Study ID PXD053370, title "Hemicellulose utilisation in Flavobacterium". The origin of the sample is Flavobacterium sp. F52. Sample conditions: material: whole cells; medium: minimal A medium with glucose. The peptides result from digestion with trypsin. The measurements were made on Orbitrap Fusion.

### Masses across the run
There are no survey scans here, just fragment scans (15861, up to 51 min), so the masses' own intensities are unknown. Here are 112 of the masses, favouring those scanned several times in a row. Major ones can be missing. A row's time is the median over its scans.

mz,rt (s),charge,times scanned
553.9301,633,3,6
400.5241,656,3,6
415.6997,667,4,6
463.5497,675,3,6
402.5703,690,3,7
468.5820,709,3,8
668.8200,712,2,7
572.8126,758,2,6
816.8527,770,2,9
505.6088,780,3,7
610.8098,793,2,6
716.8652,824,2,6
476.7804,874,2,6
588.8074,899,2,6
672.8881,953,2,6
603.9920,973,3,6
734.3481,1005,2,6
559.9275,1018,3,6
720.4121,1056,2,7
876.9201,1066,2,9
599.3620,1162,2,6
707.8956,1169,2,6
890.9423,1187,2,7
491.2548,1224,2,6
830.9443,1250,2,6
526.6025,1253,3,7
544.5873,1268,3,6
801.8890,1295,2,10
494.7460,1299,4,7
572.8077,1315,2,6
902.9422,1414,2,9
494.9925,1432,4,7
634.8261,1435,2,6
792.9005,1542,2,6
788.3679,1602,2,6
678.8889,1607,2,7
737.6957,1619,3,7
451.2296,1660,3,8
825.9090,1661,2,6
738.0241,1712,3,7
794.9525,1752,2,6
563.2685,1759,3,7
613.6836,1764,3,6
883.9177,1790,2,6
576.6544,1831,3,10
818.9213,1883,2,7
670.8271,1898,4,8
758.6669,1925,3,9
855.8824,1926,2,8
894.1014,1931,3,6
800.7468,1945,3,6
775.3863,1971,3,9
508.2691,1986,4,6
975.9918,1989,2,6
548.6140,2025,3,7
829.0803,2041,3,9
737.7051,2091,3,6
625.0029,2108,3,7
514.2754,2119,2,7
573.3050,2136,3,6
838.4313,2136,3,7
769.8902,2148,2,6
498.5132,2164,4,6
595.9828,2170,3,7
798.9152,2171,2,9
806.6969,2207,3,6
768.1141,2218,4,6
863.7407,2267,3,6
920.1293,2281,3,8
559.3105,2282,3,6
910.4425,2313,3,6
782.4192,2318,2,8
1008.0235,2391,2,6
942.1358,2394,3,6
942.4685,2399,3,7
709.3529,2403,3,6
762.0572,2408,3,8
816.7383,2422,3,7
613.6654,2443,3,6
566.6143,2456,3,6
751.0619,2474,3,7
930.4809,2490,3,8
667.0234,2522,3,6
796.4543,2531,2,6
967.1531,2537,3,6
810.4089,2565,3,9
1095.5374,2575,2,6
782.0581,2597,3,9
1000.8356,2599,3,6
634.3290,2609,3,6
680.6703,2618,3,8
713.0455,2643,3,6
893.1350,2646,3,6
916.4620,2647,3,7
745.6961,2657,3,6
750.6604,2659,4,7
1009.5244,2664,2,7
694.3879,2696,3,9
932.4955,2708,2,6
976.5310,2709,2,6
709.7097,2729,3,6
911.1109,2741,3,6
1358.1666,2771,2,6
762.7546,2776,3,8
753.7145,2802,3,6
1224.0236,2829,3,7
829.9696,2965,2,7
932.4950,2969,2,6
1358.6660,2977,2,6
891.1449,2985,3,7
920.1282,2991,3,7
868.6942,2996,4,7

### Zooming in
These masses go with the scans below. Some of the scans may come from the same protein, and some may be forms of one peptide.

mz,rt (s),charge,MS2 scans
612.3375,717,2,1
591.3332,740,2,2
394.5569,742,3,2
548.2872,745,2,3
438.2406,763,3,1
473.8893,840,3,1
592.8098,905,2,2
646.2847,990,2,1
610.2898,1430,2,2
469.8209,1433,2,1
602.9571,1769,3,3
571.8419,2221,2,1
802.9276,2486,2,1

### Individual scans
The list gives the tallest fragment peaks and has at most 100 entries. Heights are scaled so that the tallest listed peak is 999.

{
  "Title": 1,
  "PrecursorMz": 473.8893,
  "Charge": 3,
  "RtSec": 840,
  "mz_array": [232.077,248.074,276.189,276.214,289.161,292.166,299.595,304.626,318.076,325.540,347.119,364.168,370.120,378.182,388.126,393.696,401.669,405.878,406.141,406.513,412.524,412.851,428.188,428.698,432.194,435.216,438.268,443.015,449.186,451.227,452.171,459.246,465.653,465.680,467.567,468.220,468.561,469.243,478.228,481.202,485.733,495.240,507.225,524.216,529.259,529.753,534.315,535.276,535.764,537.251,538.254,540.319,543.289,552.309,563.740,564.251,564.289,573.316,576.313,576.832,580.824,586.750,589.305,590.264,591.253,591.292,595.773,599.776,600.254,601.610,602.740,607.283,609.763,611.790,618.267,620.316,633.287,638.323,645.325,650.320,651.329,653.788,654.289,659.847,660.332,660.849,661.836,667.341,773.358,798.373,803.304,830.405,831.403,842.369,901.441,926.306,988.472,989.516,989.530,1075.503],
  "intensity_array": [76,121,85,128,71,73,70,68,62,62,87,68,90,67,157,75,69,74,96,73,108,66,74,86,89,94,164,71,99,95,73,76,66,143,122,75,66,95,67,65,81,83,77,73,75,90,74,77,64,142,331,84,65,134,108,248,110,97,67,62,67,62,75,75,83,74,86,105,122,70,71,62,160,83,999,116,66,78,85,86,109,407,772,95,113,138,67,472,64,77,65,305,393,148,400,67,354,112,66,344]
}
Putative peptide: IAC[Carbamidomethyl]SSAYDNYKK [99%]
Fragment matches: 406.141 int. AC[Carbamidomethyl]SS | 432.194 b4 | 438.268 y3 | 451.227 y7 2+ | 468.220 parent-NH3 3+ | 485.733 y8-H2O 2+ | 529.259 y9-H2O 2+ | 529.753 y9-NH3 2+ | 538.254 y9 2+ | 552.309 y4 | 590.264 b6 | 609.763 y10-NH3 2+ | 618.267 y10 2+ | 650.320 y5-NH3 | 653.788 y11 2+ | 667.341 y5 | 830.405 y6 | 901.441 y7 | 988.472 y8 | 1075.503 y9

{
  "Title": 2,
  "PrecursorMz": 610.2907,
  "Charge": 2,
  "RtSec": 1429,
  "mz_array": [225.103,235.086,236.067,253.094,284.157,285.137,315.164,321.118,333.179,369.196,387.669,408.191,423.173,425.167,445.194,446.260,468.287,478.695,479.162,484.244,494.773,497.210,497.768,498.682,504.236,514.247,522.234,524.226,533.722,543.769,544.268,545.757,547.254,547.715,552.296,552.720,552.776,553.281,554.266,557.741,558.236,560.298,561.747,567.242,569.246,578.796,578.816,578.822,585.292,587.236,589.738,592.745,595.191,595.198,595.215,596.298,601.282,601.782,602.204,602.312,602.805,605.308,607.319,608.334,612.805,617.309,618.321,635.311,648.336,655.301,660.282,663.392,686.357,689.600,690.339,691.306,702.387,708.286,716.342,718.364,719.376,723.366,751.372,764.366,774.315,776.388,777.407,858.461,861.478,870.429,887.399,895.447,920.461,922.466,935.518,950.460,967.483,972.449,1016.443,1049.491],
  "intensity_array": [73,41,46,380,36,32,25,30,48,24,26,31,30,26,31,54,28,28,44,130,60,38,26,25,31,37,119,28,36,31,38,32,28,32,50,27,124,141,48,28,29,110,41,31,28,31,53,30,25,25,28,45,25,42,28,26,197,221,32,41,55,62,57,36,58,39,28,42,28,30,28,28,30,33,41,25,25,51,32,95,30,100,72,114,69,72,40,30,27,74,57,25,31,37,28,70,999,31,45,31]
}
Putative peptide: DHPFYNLEGK [99%]
Fragment matches: 235.086 b2-H2O | 253.094 b2 | 315.164 y3-H2O | 333.179 y3 | 387.669 b6 2+ | 408.191 int. PFY | 446.260 y4 | 484.244 y8 2+ | 497.210 b4 | 522.234 int. PFYN | 543.769 y9-H2O 2+ | 544.268 y9-NH3 2+ | 552.776 y9 2+ | 553.281 y9 2+ iso1 | 560.298 y5 | 601.282 parent-H2O 2+ | 601.782 parent-NH3 2+ | 660.282 b5 | 723.366 y6 | 774.315 b6 | 870.429 y7 | 887.399 b7 | 950.460 y8-NH3 | 967.483 y8 | 1016.443 b8

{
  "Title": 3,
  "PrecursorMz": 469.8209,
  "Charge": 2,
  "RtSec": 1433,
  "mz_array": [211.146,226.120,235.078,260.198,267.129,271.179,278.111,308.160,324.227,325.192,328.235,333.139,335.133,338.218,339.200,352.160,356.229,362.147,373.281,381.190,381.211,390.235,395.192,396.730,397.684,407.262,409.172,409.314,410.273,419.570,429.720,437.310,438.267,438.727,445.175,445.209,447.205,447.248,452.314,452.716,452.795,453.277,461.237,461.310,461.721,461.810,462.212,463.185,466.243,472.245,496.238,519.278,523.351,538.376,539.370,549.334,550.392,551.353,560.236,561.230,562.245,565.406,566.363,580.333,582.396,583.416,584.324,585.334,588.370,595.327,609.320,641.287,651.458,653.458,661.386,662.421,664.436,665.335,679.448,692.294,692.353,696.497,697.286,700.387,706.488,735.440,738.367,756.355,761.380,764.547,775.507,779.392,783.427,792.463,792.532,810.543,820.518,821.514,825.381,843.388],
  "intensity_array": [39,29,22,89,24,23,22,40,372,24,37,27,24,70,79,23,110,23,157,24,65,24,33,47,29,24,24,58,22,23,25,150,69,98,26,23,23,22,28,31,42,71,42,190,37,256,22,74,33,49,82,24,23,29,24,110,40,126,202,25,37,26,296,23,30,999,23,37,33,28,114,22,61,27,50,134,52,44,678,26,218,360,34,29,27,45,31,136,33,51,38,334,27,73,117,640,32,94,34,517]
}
Putative peptide: KNIPILIK [99%]
Fragment matches: 226.120 b2-NH3 | 260.198 y2 | 324.227 int. IPI | 328.235 a3 | 338.218 b3-H2O | 339.200 b3-NH3 | 356.229 b3 | 373.281 y3 | 437.310 int. IPIL | 438.267 int. NIPI | 453.277 b4 | 461.310 parent-NH3 2+ | 549.334 b5-NH3 | 566.363 b5 | 583.416 y5 | 651.458 a6 | 662.421 b6-NH3 | 679.448 b6 | 696.497 y6 | 775.507 b7-NH3 | 792.532 b7 | 810.543 y7

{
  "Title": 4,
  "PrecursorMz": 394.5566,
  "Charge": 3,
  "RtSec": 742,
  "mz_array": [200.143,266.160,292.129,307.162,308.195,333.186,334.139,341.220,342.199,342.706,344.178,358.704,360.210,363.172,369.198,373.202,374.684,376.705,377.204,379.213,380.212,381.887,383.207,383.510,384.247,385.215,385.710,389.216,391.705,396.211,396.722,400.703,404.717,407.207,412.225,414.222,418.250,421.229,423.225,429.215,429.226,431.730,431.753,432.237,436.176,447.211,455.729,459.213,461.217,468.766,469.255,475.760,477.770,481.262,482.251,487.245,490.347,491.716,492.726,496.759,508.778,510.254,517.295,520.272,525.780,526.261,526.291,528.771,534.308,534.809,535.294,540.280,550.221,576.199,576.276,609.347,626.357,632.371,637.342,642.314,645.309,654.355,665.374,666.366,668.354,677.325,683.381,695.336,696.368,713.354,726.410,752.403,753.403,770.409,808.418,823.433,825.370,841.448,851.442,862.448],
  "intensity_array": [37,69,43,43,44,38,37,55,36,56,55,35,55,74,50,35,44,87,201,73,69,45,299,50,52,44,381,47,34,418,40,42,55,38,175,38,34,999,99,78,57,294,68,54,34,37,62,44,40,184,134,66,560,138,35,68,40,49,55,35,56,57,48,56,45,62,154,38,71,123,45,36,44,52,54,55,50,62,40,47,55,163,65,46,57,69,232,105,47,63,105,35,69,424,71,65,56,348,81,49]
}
Putative peptide: NLIASGDKVHK [99%]
Fragment matches: 266.160 y2-H2O | 333.186 y6-H2O 2+ | 341.220 b3 | 342.199 y6 2+ | 376.705 y7-H2O 2+ | 385.710 y7 2+ | 391.705 b8-NH3 2+ | 412.225 y8-H2O 2+ | 421.229 y8 2+ | 468.766 y9-H2O 2+ | 469.255 y9-NH3 2+ | 477.770 y9 2+ | 482.251 b5-NH3 | 534.308 y10 2+ | 626.357 y5 | 665.374 y6-H2O | 666.366 y6-NH3 | 683.381 y6 | 752.403 y7-H2O | 770.409 y7 | 823.433 y8-H2O | 841.448 y8

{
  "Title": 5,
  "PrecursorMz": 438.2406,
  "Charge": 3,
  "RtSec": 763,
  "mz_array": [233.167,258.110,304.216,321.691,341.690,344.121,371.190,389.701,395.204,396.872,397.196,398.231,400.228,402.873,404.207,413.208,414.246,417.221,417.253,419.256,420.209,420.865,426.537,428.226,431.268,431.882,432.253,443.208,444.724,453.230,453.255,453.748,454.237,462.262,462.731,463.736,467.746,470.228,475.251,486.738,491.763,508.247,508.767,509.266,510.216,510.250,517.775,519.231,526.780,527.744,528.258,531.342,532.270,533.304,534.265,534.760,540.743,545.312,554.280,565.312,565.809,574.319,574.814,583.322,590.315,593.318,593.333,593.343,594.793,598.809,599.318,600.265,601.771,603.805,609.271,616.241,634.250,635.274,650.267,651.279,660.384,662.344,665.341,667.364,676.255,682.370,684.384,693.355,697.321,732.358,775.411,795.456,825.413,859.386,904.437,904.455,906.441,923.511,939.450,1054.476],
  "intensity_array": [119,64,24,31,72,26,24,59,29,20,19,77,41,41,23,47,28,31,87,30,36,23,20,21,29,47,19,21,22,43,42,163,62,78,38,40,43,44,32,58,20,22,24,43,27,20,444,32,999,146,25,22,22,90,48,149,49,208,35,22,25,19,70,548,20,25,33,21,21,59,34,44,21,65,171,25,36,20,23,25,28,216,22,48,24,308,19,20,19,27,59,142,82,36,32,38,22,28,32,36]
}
Putative peptide: FIEQIHNQRK [99%]
Fragment matches: 233.167 a2 | 341.690 y5 2+ | 371.190 int. IEQ | 398.231 y6 2+ | 414.246 y3-NH3 | 431.268 y3 | 453.748 y7-NH3 2+ | 462.262 y7 2+ | 508.247 int. EQIH | 517.775 y8-H2O 2+ | 526.780 y8 2+ | 545.312 y4 | 574.319 y9-H2O 2+ | 574.814 y9-NH3 2+ | 583.322 y9 2+ | 665.341 y5-NH3 | 682.370 y5 | 795.456 y6 | 923.511 y7

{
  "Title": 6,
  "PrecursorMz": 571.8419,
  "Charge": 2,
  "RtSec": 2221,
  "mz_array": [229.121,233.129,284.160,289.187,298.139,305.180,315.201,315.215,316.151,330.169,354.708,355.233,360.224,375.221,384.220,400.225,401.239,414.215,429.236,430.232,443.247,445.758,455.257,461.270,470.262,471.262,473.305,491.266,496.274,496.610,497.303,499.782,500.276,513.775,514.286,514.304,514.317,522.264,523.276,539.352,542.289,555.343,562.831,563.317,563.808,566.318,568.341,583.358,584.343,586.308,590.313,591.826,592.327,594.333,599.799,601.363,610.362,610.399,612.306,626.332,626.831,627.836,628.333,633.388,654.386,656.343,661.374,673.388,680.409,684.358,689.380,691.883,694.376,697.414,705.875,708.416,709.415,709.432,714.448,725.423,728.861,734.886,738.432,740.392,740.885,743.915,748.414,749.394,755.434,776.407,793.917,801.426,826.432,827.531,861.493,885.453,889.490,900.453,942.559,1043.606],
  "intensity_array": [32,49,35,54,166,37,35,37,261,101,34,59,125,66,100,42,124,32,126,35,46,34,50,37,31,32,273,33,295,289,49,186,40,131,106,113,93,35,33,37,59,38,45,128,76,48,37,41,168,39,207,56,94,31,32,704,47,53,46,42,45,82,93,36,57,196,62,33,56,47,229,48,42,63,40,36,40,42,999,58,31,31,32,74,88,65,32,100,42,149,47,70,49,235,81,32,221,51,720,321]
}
Putative peptide: VTDLLQLAAAK [99%]
Fragment matches: 289.187 y3 | 298.139 b3-H2O | 316.151 b3 | 355.233 int. LLQ | 360.224 y4 | 401.239 a4 | 429.236 b4 | 443.247 int. TDLL | 470.262 int. DLLQ | 473.305 y5 | 562.831 parent-H2O 2+ | 584.343 y6-NH3 | 601.363 y6 | 697.414 y7-NH3 | 714.448 y7 | 827.531 y8 | 942.559 y9 | 1043.606 y10
Probable co-eluting peptide: IDFRPFIHVEGVSAK (3+, m/z 572.31): 305.180 y3 | 461.270 y5 | 590.313 y6 | 689.380 y7 | 776.407 b6 | 889.490 b7

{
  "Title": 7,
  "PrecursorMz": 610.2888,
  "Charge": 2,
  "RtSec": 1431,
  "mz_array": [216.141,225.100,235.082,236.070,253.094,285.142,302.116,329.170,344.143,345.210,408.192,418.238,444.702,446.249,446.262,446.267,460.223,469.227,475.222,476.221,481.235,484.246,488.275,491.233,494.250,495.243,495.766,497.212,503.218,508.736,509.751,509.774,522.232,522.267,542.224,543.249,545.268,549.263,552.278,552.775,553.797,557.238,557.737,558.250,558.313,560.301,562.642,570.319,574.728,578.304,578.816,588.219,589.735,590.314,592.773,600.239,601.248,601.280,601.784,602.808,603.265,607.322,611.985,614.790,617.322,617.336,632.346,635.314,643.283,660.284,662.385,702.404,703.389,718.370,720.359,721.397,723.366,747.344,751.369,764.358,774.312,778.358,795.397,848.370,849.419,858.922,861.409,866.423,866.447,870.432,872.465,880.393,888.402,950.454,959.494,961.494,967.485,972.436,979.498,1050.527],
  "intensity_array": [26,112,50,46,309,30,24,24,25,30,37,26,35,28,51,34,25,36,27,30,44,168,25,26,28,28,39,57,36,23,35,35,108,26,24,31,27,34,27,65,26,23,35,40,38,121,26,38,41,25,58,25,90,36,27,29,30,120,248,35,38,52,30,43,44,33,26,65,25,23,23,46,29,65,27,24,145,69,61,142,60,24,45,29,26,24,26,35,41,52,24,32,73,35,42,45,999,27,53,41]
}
The same precursor as scan 2 and at about the same time. Recurring here: scan 2's b6, y4, y5, y6, y7, y8, y8 2+ and y9 2+.
Putative peptide: DHPFYNLEGK [99%]
Fragment matches: 225.100 a2 | 235.082 b2-H2O | 253.094 b2 | 408.192 int. PFY | 446.262 y4 | 484.246 y8 2+ | 497.212 b4 | 522.232 int. PFYN | 552.775 y9 2+ | 560.301 y5 | 601.280 parent-H2O 2+ | 635.314 int. PFYNL | 723.366 y6 | 764.358 int. PFYNLE | 774.312 b6 | 870.432 y7 | 950.454 y8-NH3 | 967.485 y8

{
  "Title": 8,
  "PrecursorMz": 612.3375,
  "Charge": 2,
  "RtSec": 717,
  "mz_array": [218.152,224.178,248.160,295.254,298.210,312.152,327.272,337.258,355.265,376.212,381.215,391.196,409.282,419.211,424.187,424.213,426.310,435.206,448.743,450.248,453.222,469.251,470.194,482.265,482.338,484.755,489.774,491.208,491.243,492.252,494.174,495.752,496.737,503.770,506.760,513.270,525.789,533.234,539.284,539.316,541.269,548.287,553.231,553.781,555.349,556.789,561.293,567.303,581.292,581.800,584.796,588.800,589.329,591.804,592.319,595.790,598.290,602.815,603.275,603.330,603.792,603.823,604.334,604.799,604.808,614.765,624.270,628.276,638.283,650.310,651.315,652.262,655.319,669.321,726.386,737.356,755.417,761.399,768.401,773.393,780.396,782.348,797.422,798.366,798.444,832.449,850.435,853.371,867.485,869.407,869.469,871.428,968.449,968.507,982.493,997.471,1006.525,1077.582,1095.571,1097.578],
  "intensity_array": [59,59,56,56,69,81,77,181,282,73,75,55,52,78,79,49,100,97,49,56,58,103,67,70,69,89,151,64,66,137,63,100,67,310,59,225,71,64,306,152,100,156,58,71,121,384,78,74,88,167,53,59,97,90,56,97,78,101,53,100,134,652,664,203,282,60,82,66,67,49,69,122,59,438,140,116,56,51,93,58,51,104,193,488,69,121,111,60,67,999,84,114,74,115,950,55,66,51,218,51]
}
Putative peptide: KLLAEAENHAK [99%]
Fragment matches: 218.152 y2 | 224.178 b2-H2O | 298.210 int. LLA | 327.272 a3 | 337.258 b3-H2O | 355.265 b3 | 409.282 b4-NH3 | 426.310 b4 | 435.206 y8 2+ | 469.251 y4 | 503.770 b9 2+ | 539.284 b10 2+ | 548.287 y10 2+ | 555.349 b5 | 598.290 y5 | 603.330 parent-H2O 2+ | 603.823 parent-NH3 2+ | 651.315 y6-H2O | 669.321 y6 | 755.417 b7 | 798.366 y7 | 869.407 y8 | 869.469 b8 | 982.493 y9 | 1006.525 b9 | 1077.582 b10 | 1095.571 y10

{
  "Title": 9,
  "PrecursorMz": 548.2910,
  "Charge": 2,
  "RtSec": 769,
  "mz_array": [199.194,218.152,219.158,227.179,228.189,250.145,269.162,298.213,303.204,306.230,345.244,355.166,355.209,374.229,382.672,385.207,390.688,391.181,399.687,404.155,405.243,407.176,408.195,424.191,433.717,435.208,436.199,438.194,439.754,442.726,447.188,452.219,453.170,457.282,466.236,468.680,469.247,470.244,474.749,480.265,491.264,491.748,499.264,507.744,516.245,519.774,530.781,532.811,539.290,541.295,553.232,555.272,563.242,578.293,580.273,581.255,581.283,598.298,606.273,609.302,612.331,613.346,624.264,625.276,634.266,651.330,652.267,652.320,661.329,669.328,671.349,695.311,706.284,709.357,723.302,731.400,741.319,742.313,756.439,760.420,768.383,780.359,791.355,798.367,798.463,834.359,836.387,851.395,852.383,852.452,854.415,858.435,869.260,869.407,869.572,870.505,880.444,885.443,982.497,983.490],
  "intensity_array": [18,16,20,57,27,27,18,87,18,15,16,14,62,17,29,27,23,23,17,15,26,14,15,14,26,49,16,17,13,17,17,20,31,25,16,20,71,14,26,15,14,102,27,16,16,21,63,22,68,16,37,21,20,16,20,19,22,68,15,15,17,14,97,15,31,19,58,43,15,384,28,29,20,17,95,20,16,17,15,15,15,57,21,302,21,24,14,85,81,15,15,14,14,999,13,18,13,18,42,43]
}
Compared with scan 8, the neutral mass is about 128.09 Da lighter. Shared peaks include scan 8's y2, y4, y5, y6, y7, y8, y8 2+ and y9. Moved by the same mass: that scan's b3 to 227.179 (b2 here), b4 to 298.213 (b3 here).
Putative peptide: LLAEAENHAK [99%]
Fragment matches: 218.152 y2 | 227.179 b2 | 298.213 b3 | 355.209 y3 | 385.207 int. LAEA | 390.688 y7-H2O 2+ | 391.181 y7-NH3 2+ | 399.687 y7 2+ | 435.208 y8 2+ | 452.219 y4-NH3 | 466.236 b9-H2O 2+ | 469.247 y4 | 491.748 y9 2+ | 539.290 parent-H2O 2+ | 580.273 y5-H2O | 598.298 y5 | 651.330 y6-H2O | 669.328 y6 | 780.359 y7-H2O | 798.367 y7 | 851.395 y8-H2O | 852.383 y8-NH3 | 869.407 y8 | 982.497 y9

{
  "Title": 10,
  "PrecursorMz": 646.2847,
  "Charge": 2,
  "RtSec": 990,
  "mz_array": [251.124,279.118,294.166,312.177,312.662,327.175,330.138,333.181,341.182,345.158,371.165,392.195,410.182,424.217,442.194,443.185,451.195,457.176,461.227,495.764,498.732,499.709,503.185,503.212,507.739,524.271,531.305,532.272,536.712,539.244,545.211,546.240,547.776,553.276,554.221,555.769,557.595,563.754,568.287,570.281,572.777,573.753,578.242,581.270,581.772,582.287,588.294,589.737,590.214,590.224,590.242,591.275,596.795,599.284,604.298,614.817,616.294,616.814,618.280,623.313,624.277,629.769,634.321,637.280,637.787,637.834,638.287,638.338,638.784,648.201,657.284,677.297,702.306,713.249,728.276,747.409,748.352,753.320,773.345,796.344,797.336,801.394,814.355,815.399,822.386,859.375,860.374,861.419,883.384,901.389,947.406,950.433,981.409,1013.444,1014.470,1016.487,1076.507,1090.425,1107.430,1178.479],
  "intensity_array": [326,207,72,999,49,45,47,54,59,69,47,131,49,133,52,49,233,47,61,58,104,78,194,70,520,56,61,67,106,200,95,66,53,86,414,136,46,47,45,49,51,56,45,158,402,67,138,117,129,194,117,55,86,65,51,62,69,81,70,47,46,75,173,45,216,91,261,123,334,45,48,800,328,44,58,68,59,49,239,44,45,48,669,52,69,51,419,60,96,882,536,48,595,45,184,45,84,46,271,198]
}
Against scan 1, the neutral mass is about 128.09 Da lighter. Shifted by that mass: that scan's y4 to 424.217 (y3 here), y5 to 539.244 (y4 here), y6 to 702.306 (y5 here), y7 to 773.345 (y6 here), y8 to 860.374 (y7 here).
Putative peptide: IAC[Carbamidomethyl]SSAYDNYK [99%]
Fragment matches: 345.158 b3 | 424.217 y3 | 539.244 y4 | 545.211 y9-H2O 2+ | 554.221 y9 2+ | 589.737 y10 2+ | 590.242 y10 2+ iso1 | 637.280 parent-H2O 2+ | 702.306 y5 | 753.320 b7 | 773.345 y6 | 860.374 y7 | 947.406 y8 | 1107.430 y9 | 1178.479 y10
Probable co-eluting peptide: MFLSHSYDHR (2+, m/z 646.79): 312.177 y2 | 392.195 b3 | 677.297 y5 | 814.355 y6 | 901.389 y7 | 981.409 b8 | 1014.470 y8

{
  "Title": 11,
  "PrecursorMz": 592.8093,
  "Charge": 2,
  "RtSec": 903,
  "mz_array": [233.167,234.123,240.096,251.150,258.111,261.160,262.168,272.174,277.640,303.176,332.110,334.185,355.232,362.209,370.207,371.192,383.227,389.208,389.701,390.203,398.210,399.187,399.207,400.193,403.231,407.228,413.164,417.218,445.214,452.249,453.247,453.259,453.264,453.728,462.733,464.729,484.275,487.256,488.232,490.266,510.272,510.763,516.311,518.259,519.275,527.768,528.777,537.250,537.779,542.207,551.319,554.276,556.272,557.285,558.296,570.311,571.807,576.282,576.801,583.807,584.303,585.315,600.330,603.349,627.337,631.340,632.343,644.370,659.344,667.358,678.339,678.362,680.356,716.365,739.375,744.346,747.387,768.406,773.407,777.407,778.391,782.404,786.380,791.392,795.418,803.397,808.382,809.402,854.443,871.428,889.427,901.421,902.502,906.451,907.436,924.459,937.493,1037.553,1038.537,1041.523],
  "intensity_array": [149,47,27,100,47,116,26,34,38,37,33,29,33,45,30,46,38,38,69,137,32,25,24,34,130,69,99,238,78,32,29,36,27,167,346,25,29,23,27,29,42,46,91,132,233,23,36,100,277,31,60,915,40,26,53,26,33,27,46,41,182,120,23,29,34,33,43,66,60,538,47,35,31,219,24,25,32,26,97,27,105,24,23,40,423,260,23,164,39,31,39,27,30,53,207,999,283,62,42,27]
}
Compared with scan 5, the neutral mass is about 128.10 Da lighter. Shifted by that mass, divided by the ion's charge: scan 5's y3 to 303.176 (y2 here), y4 to 417.218 (y3 here), y5 to 554.276 (y4 here), y5 2+ to 277.640 (y4 2+ here), y6 to 667.358 (y5 here).
Putative peptide: FIEQIHNQR [99%]
Fragment matches: 233.167 a2 | 251.150 int. IH | 261.160 b2 | 277.640 y4 2+ | 303.176 y2 | 334.185 y5 2+ | 362.209 a3 | 371.192 int. IEQ | 389.701 y6-NH3 2+ | 390.203 b3 | 398.210 y6 2+ | 399.207 y3-H2O | 400.193 y3-NH3 | 417.218 y3 | 453.728 y7-H2O 2+ | 462.733 y7 2+ | 484.275 int. IEQI | 490.266 a4 | 510.272 y8-H2O 2+ | 510.763 y8-NH3 2+ | 518.259 b4 | 519.275 y8 2+ | 537.250 y4-NH3 | 554.276 y4 | 583.807 parent-H2O 2+ | 584.303 parent-NH3 2+ | 603.349 a5 | 631.340 b5 | 667.358 y5 | 768.406 b6 | 778.391 y6-NH3 | 795.418 y6 | 906.451 y7-H2O | 907.436 y7-NH3 | 924.459 y7 | 1037.553 y8

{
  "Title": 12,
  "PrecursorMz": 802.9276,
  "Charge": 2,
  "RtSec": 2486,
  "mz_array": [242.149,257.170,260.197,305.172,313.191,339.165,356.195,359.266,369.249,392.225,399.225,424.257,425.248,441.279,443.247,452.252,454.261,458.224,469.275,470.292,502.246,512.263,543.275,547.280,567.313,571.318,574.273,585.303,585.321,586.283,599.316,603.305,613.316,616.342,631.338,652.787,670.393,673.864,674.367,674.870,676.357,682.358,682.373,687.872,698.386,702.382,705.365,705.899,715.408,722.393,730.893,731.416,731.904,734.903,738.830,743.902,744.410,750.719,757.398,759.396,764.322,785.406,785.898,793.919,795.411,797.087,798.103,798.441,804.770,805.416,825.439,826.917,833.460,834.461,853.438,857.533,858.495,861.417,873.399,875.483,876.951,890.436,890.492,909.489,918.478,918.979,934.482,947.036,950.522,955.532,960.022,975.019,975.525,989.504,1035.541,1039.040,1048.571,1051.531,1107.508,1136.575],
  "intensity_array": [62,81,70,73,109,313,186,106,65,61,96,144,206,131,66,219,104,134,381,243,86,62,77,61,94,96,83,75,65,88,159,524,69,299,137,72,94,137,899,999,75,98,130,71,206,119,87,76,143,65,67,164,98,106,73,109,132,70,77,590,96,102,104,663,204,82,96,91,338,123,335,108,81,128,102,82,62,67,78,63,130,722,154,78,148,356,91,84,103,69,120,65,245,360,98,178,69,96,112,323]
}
Putative peptide: QLNLFVMGVGNVGEK [99%]
Fragment matches: 242.149 b2 | 339.165 b3-NH3 | 356.195 b3 | 441.279 a4 | 452.252 b4-NH3 | 469.275 b4 | 585.303 y6-H2O | 586.283 y6-NH3 | 599.316 b5-NH3 | 603.305 y6 | 616.342 b5 | 682.358 y13 2+ | 698.386 b6-NH3 | 702.382 y7 | 715.408 b6 | 759.396 y8 | 793.919 parent-H2O 2+ | 873.399 y9-NH3 | 890.436 y9 | 989.504 y10 | 1136.575 y11

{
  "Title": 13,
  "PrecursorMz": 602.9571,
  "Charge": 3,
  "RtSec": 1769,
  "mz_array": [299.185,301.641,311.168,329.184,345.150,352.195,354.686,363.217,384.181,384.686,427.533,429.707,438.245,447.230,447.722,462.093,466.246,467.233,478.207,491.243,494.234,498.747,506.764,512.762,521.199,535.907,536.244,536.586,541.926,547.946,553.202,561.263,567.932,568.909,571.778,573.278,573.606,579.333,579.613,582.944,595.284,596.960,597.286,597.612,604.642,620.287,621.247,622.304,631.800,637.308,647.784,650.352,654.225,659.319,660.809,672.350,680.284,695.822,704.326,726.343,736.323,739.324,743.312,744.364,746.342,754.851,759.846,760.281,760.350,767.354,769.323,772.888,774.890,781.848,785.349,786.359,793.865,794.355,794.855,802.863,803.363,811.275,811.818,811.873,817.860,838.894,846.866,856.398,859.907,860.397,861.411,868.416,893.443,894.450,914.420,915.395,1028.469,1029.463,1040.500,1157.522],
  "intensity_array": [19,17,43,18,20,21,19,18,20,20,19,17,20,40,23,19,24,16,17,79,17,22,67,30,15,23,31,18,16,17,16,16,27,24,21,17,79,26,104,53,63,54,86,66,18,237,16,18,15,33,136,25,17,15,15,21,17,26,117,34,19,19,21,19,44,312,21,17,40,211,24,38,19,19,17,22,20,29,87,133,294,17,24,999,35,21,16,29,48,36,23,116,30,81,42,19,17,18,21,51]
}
Putative peptide: ALNTLHENFFEENTK [99%]
Fragment matches: 301.641 y5-H2O 2+ | 352.195 int. TLH | 384.181 y6 2+ | 384.686 y6 2+ iso1 | 447.230 b8 2+ | 491.243 y4 | 494.234 int. LHEN | 596.960 parent-H2O 3+ | 597.286 parent-NH3 3+ | 620.287 y5 | 647.784 y10 2+ | 650.352 b6 | 695.822 y11-NH3 2+ | 704.326 y11 2+ | 746.342 y12-NH3 2+ | 754.851 y12 2+ | 767.354 y6 | 802.863 y13-H2O 2+ | 803.363 y13-NH3 2+ | 811.873 y13 2+ | 859.907 y14-NH3 2+ | 868.416 y14 2+ | 893.443 b8 | 914.420 y7 | 1028.469 y8 | 1040.500 b9 | 1157.522 y9

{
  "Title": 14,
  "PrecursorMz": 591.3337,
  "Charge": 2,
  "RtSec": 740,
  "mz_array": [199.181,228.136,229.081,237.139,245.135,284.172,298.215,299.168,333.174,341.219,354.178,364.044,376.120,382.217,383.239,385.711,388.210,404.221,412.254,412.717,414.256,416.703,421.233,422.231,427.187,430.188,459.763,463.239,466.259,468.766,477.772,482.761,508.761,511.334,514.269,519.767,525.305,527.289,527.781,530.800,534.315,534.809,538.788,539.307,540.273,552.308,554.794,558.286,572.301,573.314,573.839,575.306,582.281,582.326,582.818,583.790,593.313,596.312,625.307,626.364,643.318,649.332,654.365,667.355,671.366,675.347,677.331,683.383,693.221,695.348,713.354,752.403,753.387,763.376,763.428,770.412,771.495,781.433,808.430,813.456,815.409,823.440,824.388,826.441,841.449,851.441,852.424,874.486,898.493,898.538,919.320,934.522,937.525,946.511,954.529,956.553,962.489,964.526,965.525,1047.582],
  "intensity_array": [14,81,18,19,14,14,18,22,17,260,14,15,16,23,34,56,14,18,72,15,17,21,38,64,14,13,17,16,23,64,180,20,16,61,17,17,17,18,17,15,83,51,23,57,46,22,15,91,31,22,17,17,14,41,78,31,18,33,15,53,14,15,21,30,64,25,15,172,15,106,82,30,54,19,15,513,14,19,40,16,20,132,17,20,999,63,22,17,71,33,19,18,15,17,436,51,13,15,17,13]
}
Same neutral mass as scan 4, in a different charge state and at about the same time. The peaks in common include scan 4's y5, y6, y7, y7 2+, y8, y8 2+, y9 2+ and y10 2+.
Putative peptide: NLIASGDKVHK [99%]
Fragment matches: 228.136 b2 | 284.172 y2 | 341.219 b3 | 383.239 y3 | 385.711 y7 2+ | 412.254 b4 | 412.717 y8-NH3 2+ | 421.233 y8 2+ | 468.766 y9-H2O 2+ | 477.772 y9 2+ | 511.334 y4 | 525.305 y10-H2O 2+ | 534.315 y10 2+ | 582.326 parent-H2O 2+ | 582.818 parent-NH3 2+ | 626.364 y5 | 683.383 y6 | 752.403 y7-H2O | 753.387 y7-NH3 | 770.412 y7 | 781.433 b8-H2O | 823.440 y8-H2O | 841.449 y8 | 898.493 b9 | 937.525 y9-NH3 | 954.529 y9

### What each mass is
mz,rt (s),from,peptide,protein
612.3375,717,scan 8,KLLAEAENHAK,Amino-acid acetyltransferase (A0AAC9CYB7)
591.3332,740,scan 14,NLIASGDKVHK,Bifunctional aspartokinase/homoserine dehydrogenase 1 (A0AAC9CX52)
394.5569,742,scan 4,NLIASGDKVHK,Bifunctional aspartokinase/homoserine dehydrogenase 1 (A0AAC9CX52)
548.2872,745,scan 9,LLAEAENHAK,Amino-acid acetyltransferase (A0AAC9CYB7)
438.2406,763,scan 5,FIEQIHNQRK,Bifunctional aspartokinase/homoserine dehydrogenase 1 (A0AAC9CX52)
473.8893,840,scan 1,IAC[Carbamidomethyl]SSAYDNYKK,Bifunctional aspartokinase/homoserine dehydrogenase 1 (A0AAC9CX52)
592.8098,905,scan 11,FIEQIHNQR,Bifunctional aspartokinase/homoserine dehydrogenase 1 (A0AAC9CX52)
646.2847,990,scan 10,IAC[Carbamidomethyl]SSAYDNYK,Bifunctional aspartokinase/homoserine dehydrogenase 1 (A0AAC9CX52)
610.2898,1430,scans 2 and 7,DHPFYNLEGK,Bifunctional aspartokinase/homoserine dehydrogenase 1 (A0AAC9CX52)
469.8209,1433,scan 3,KNIPILIK,Bifunctional aspartokinase/homoserine dehydrogenase 1 (A0AAC9CX52)
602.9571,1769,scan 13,ALNTLHENFFEENTK,Bifunctional aspartokinase/homoserine dehydrogenase 1 (A0AAC9CX52)
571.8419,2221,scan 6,VTDLLQLAAAK,Bifunctional aspartokinase/homoserine dehydrogenase 1 (A0AAC9CX52)
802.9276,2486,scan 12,QLNLFVMGVGNVGEK,Bifunctional aspartokinase/homoserine dehydrogenase 1 (A0AAC9CX52)

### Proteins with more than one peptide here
- Scans 1, 2, 3, 4, 5, 6, 7, 10, 11, 12, 13 and 14: 10 peptides of Bifunctional aspartokinase/homoserine dehydrogenase 1 (thrA_1, A0AAC9CX52, Flavobacterium anhuiense). These scans cover residues 43-53, 275-282, 450-489, 580-591, 621-631 and 764-773 of its 815 residues.
- Scans 8 and 9: 2 peptides of Amino-acid acetyltransferase (argA_1, A0AAC9CYB7, Flavobacterium anhuiense). These scans cover residues 99-109 of its 168 residues.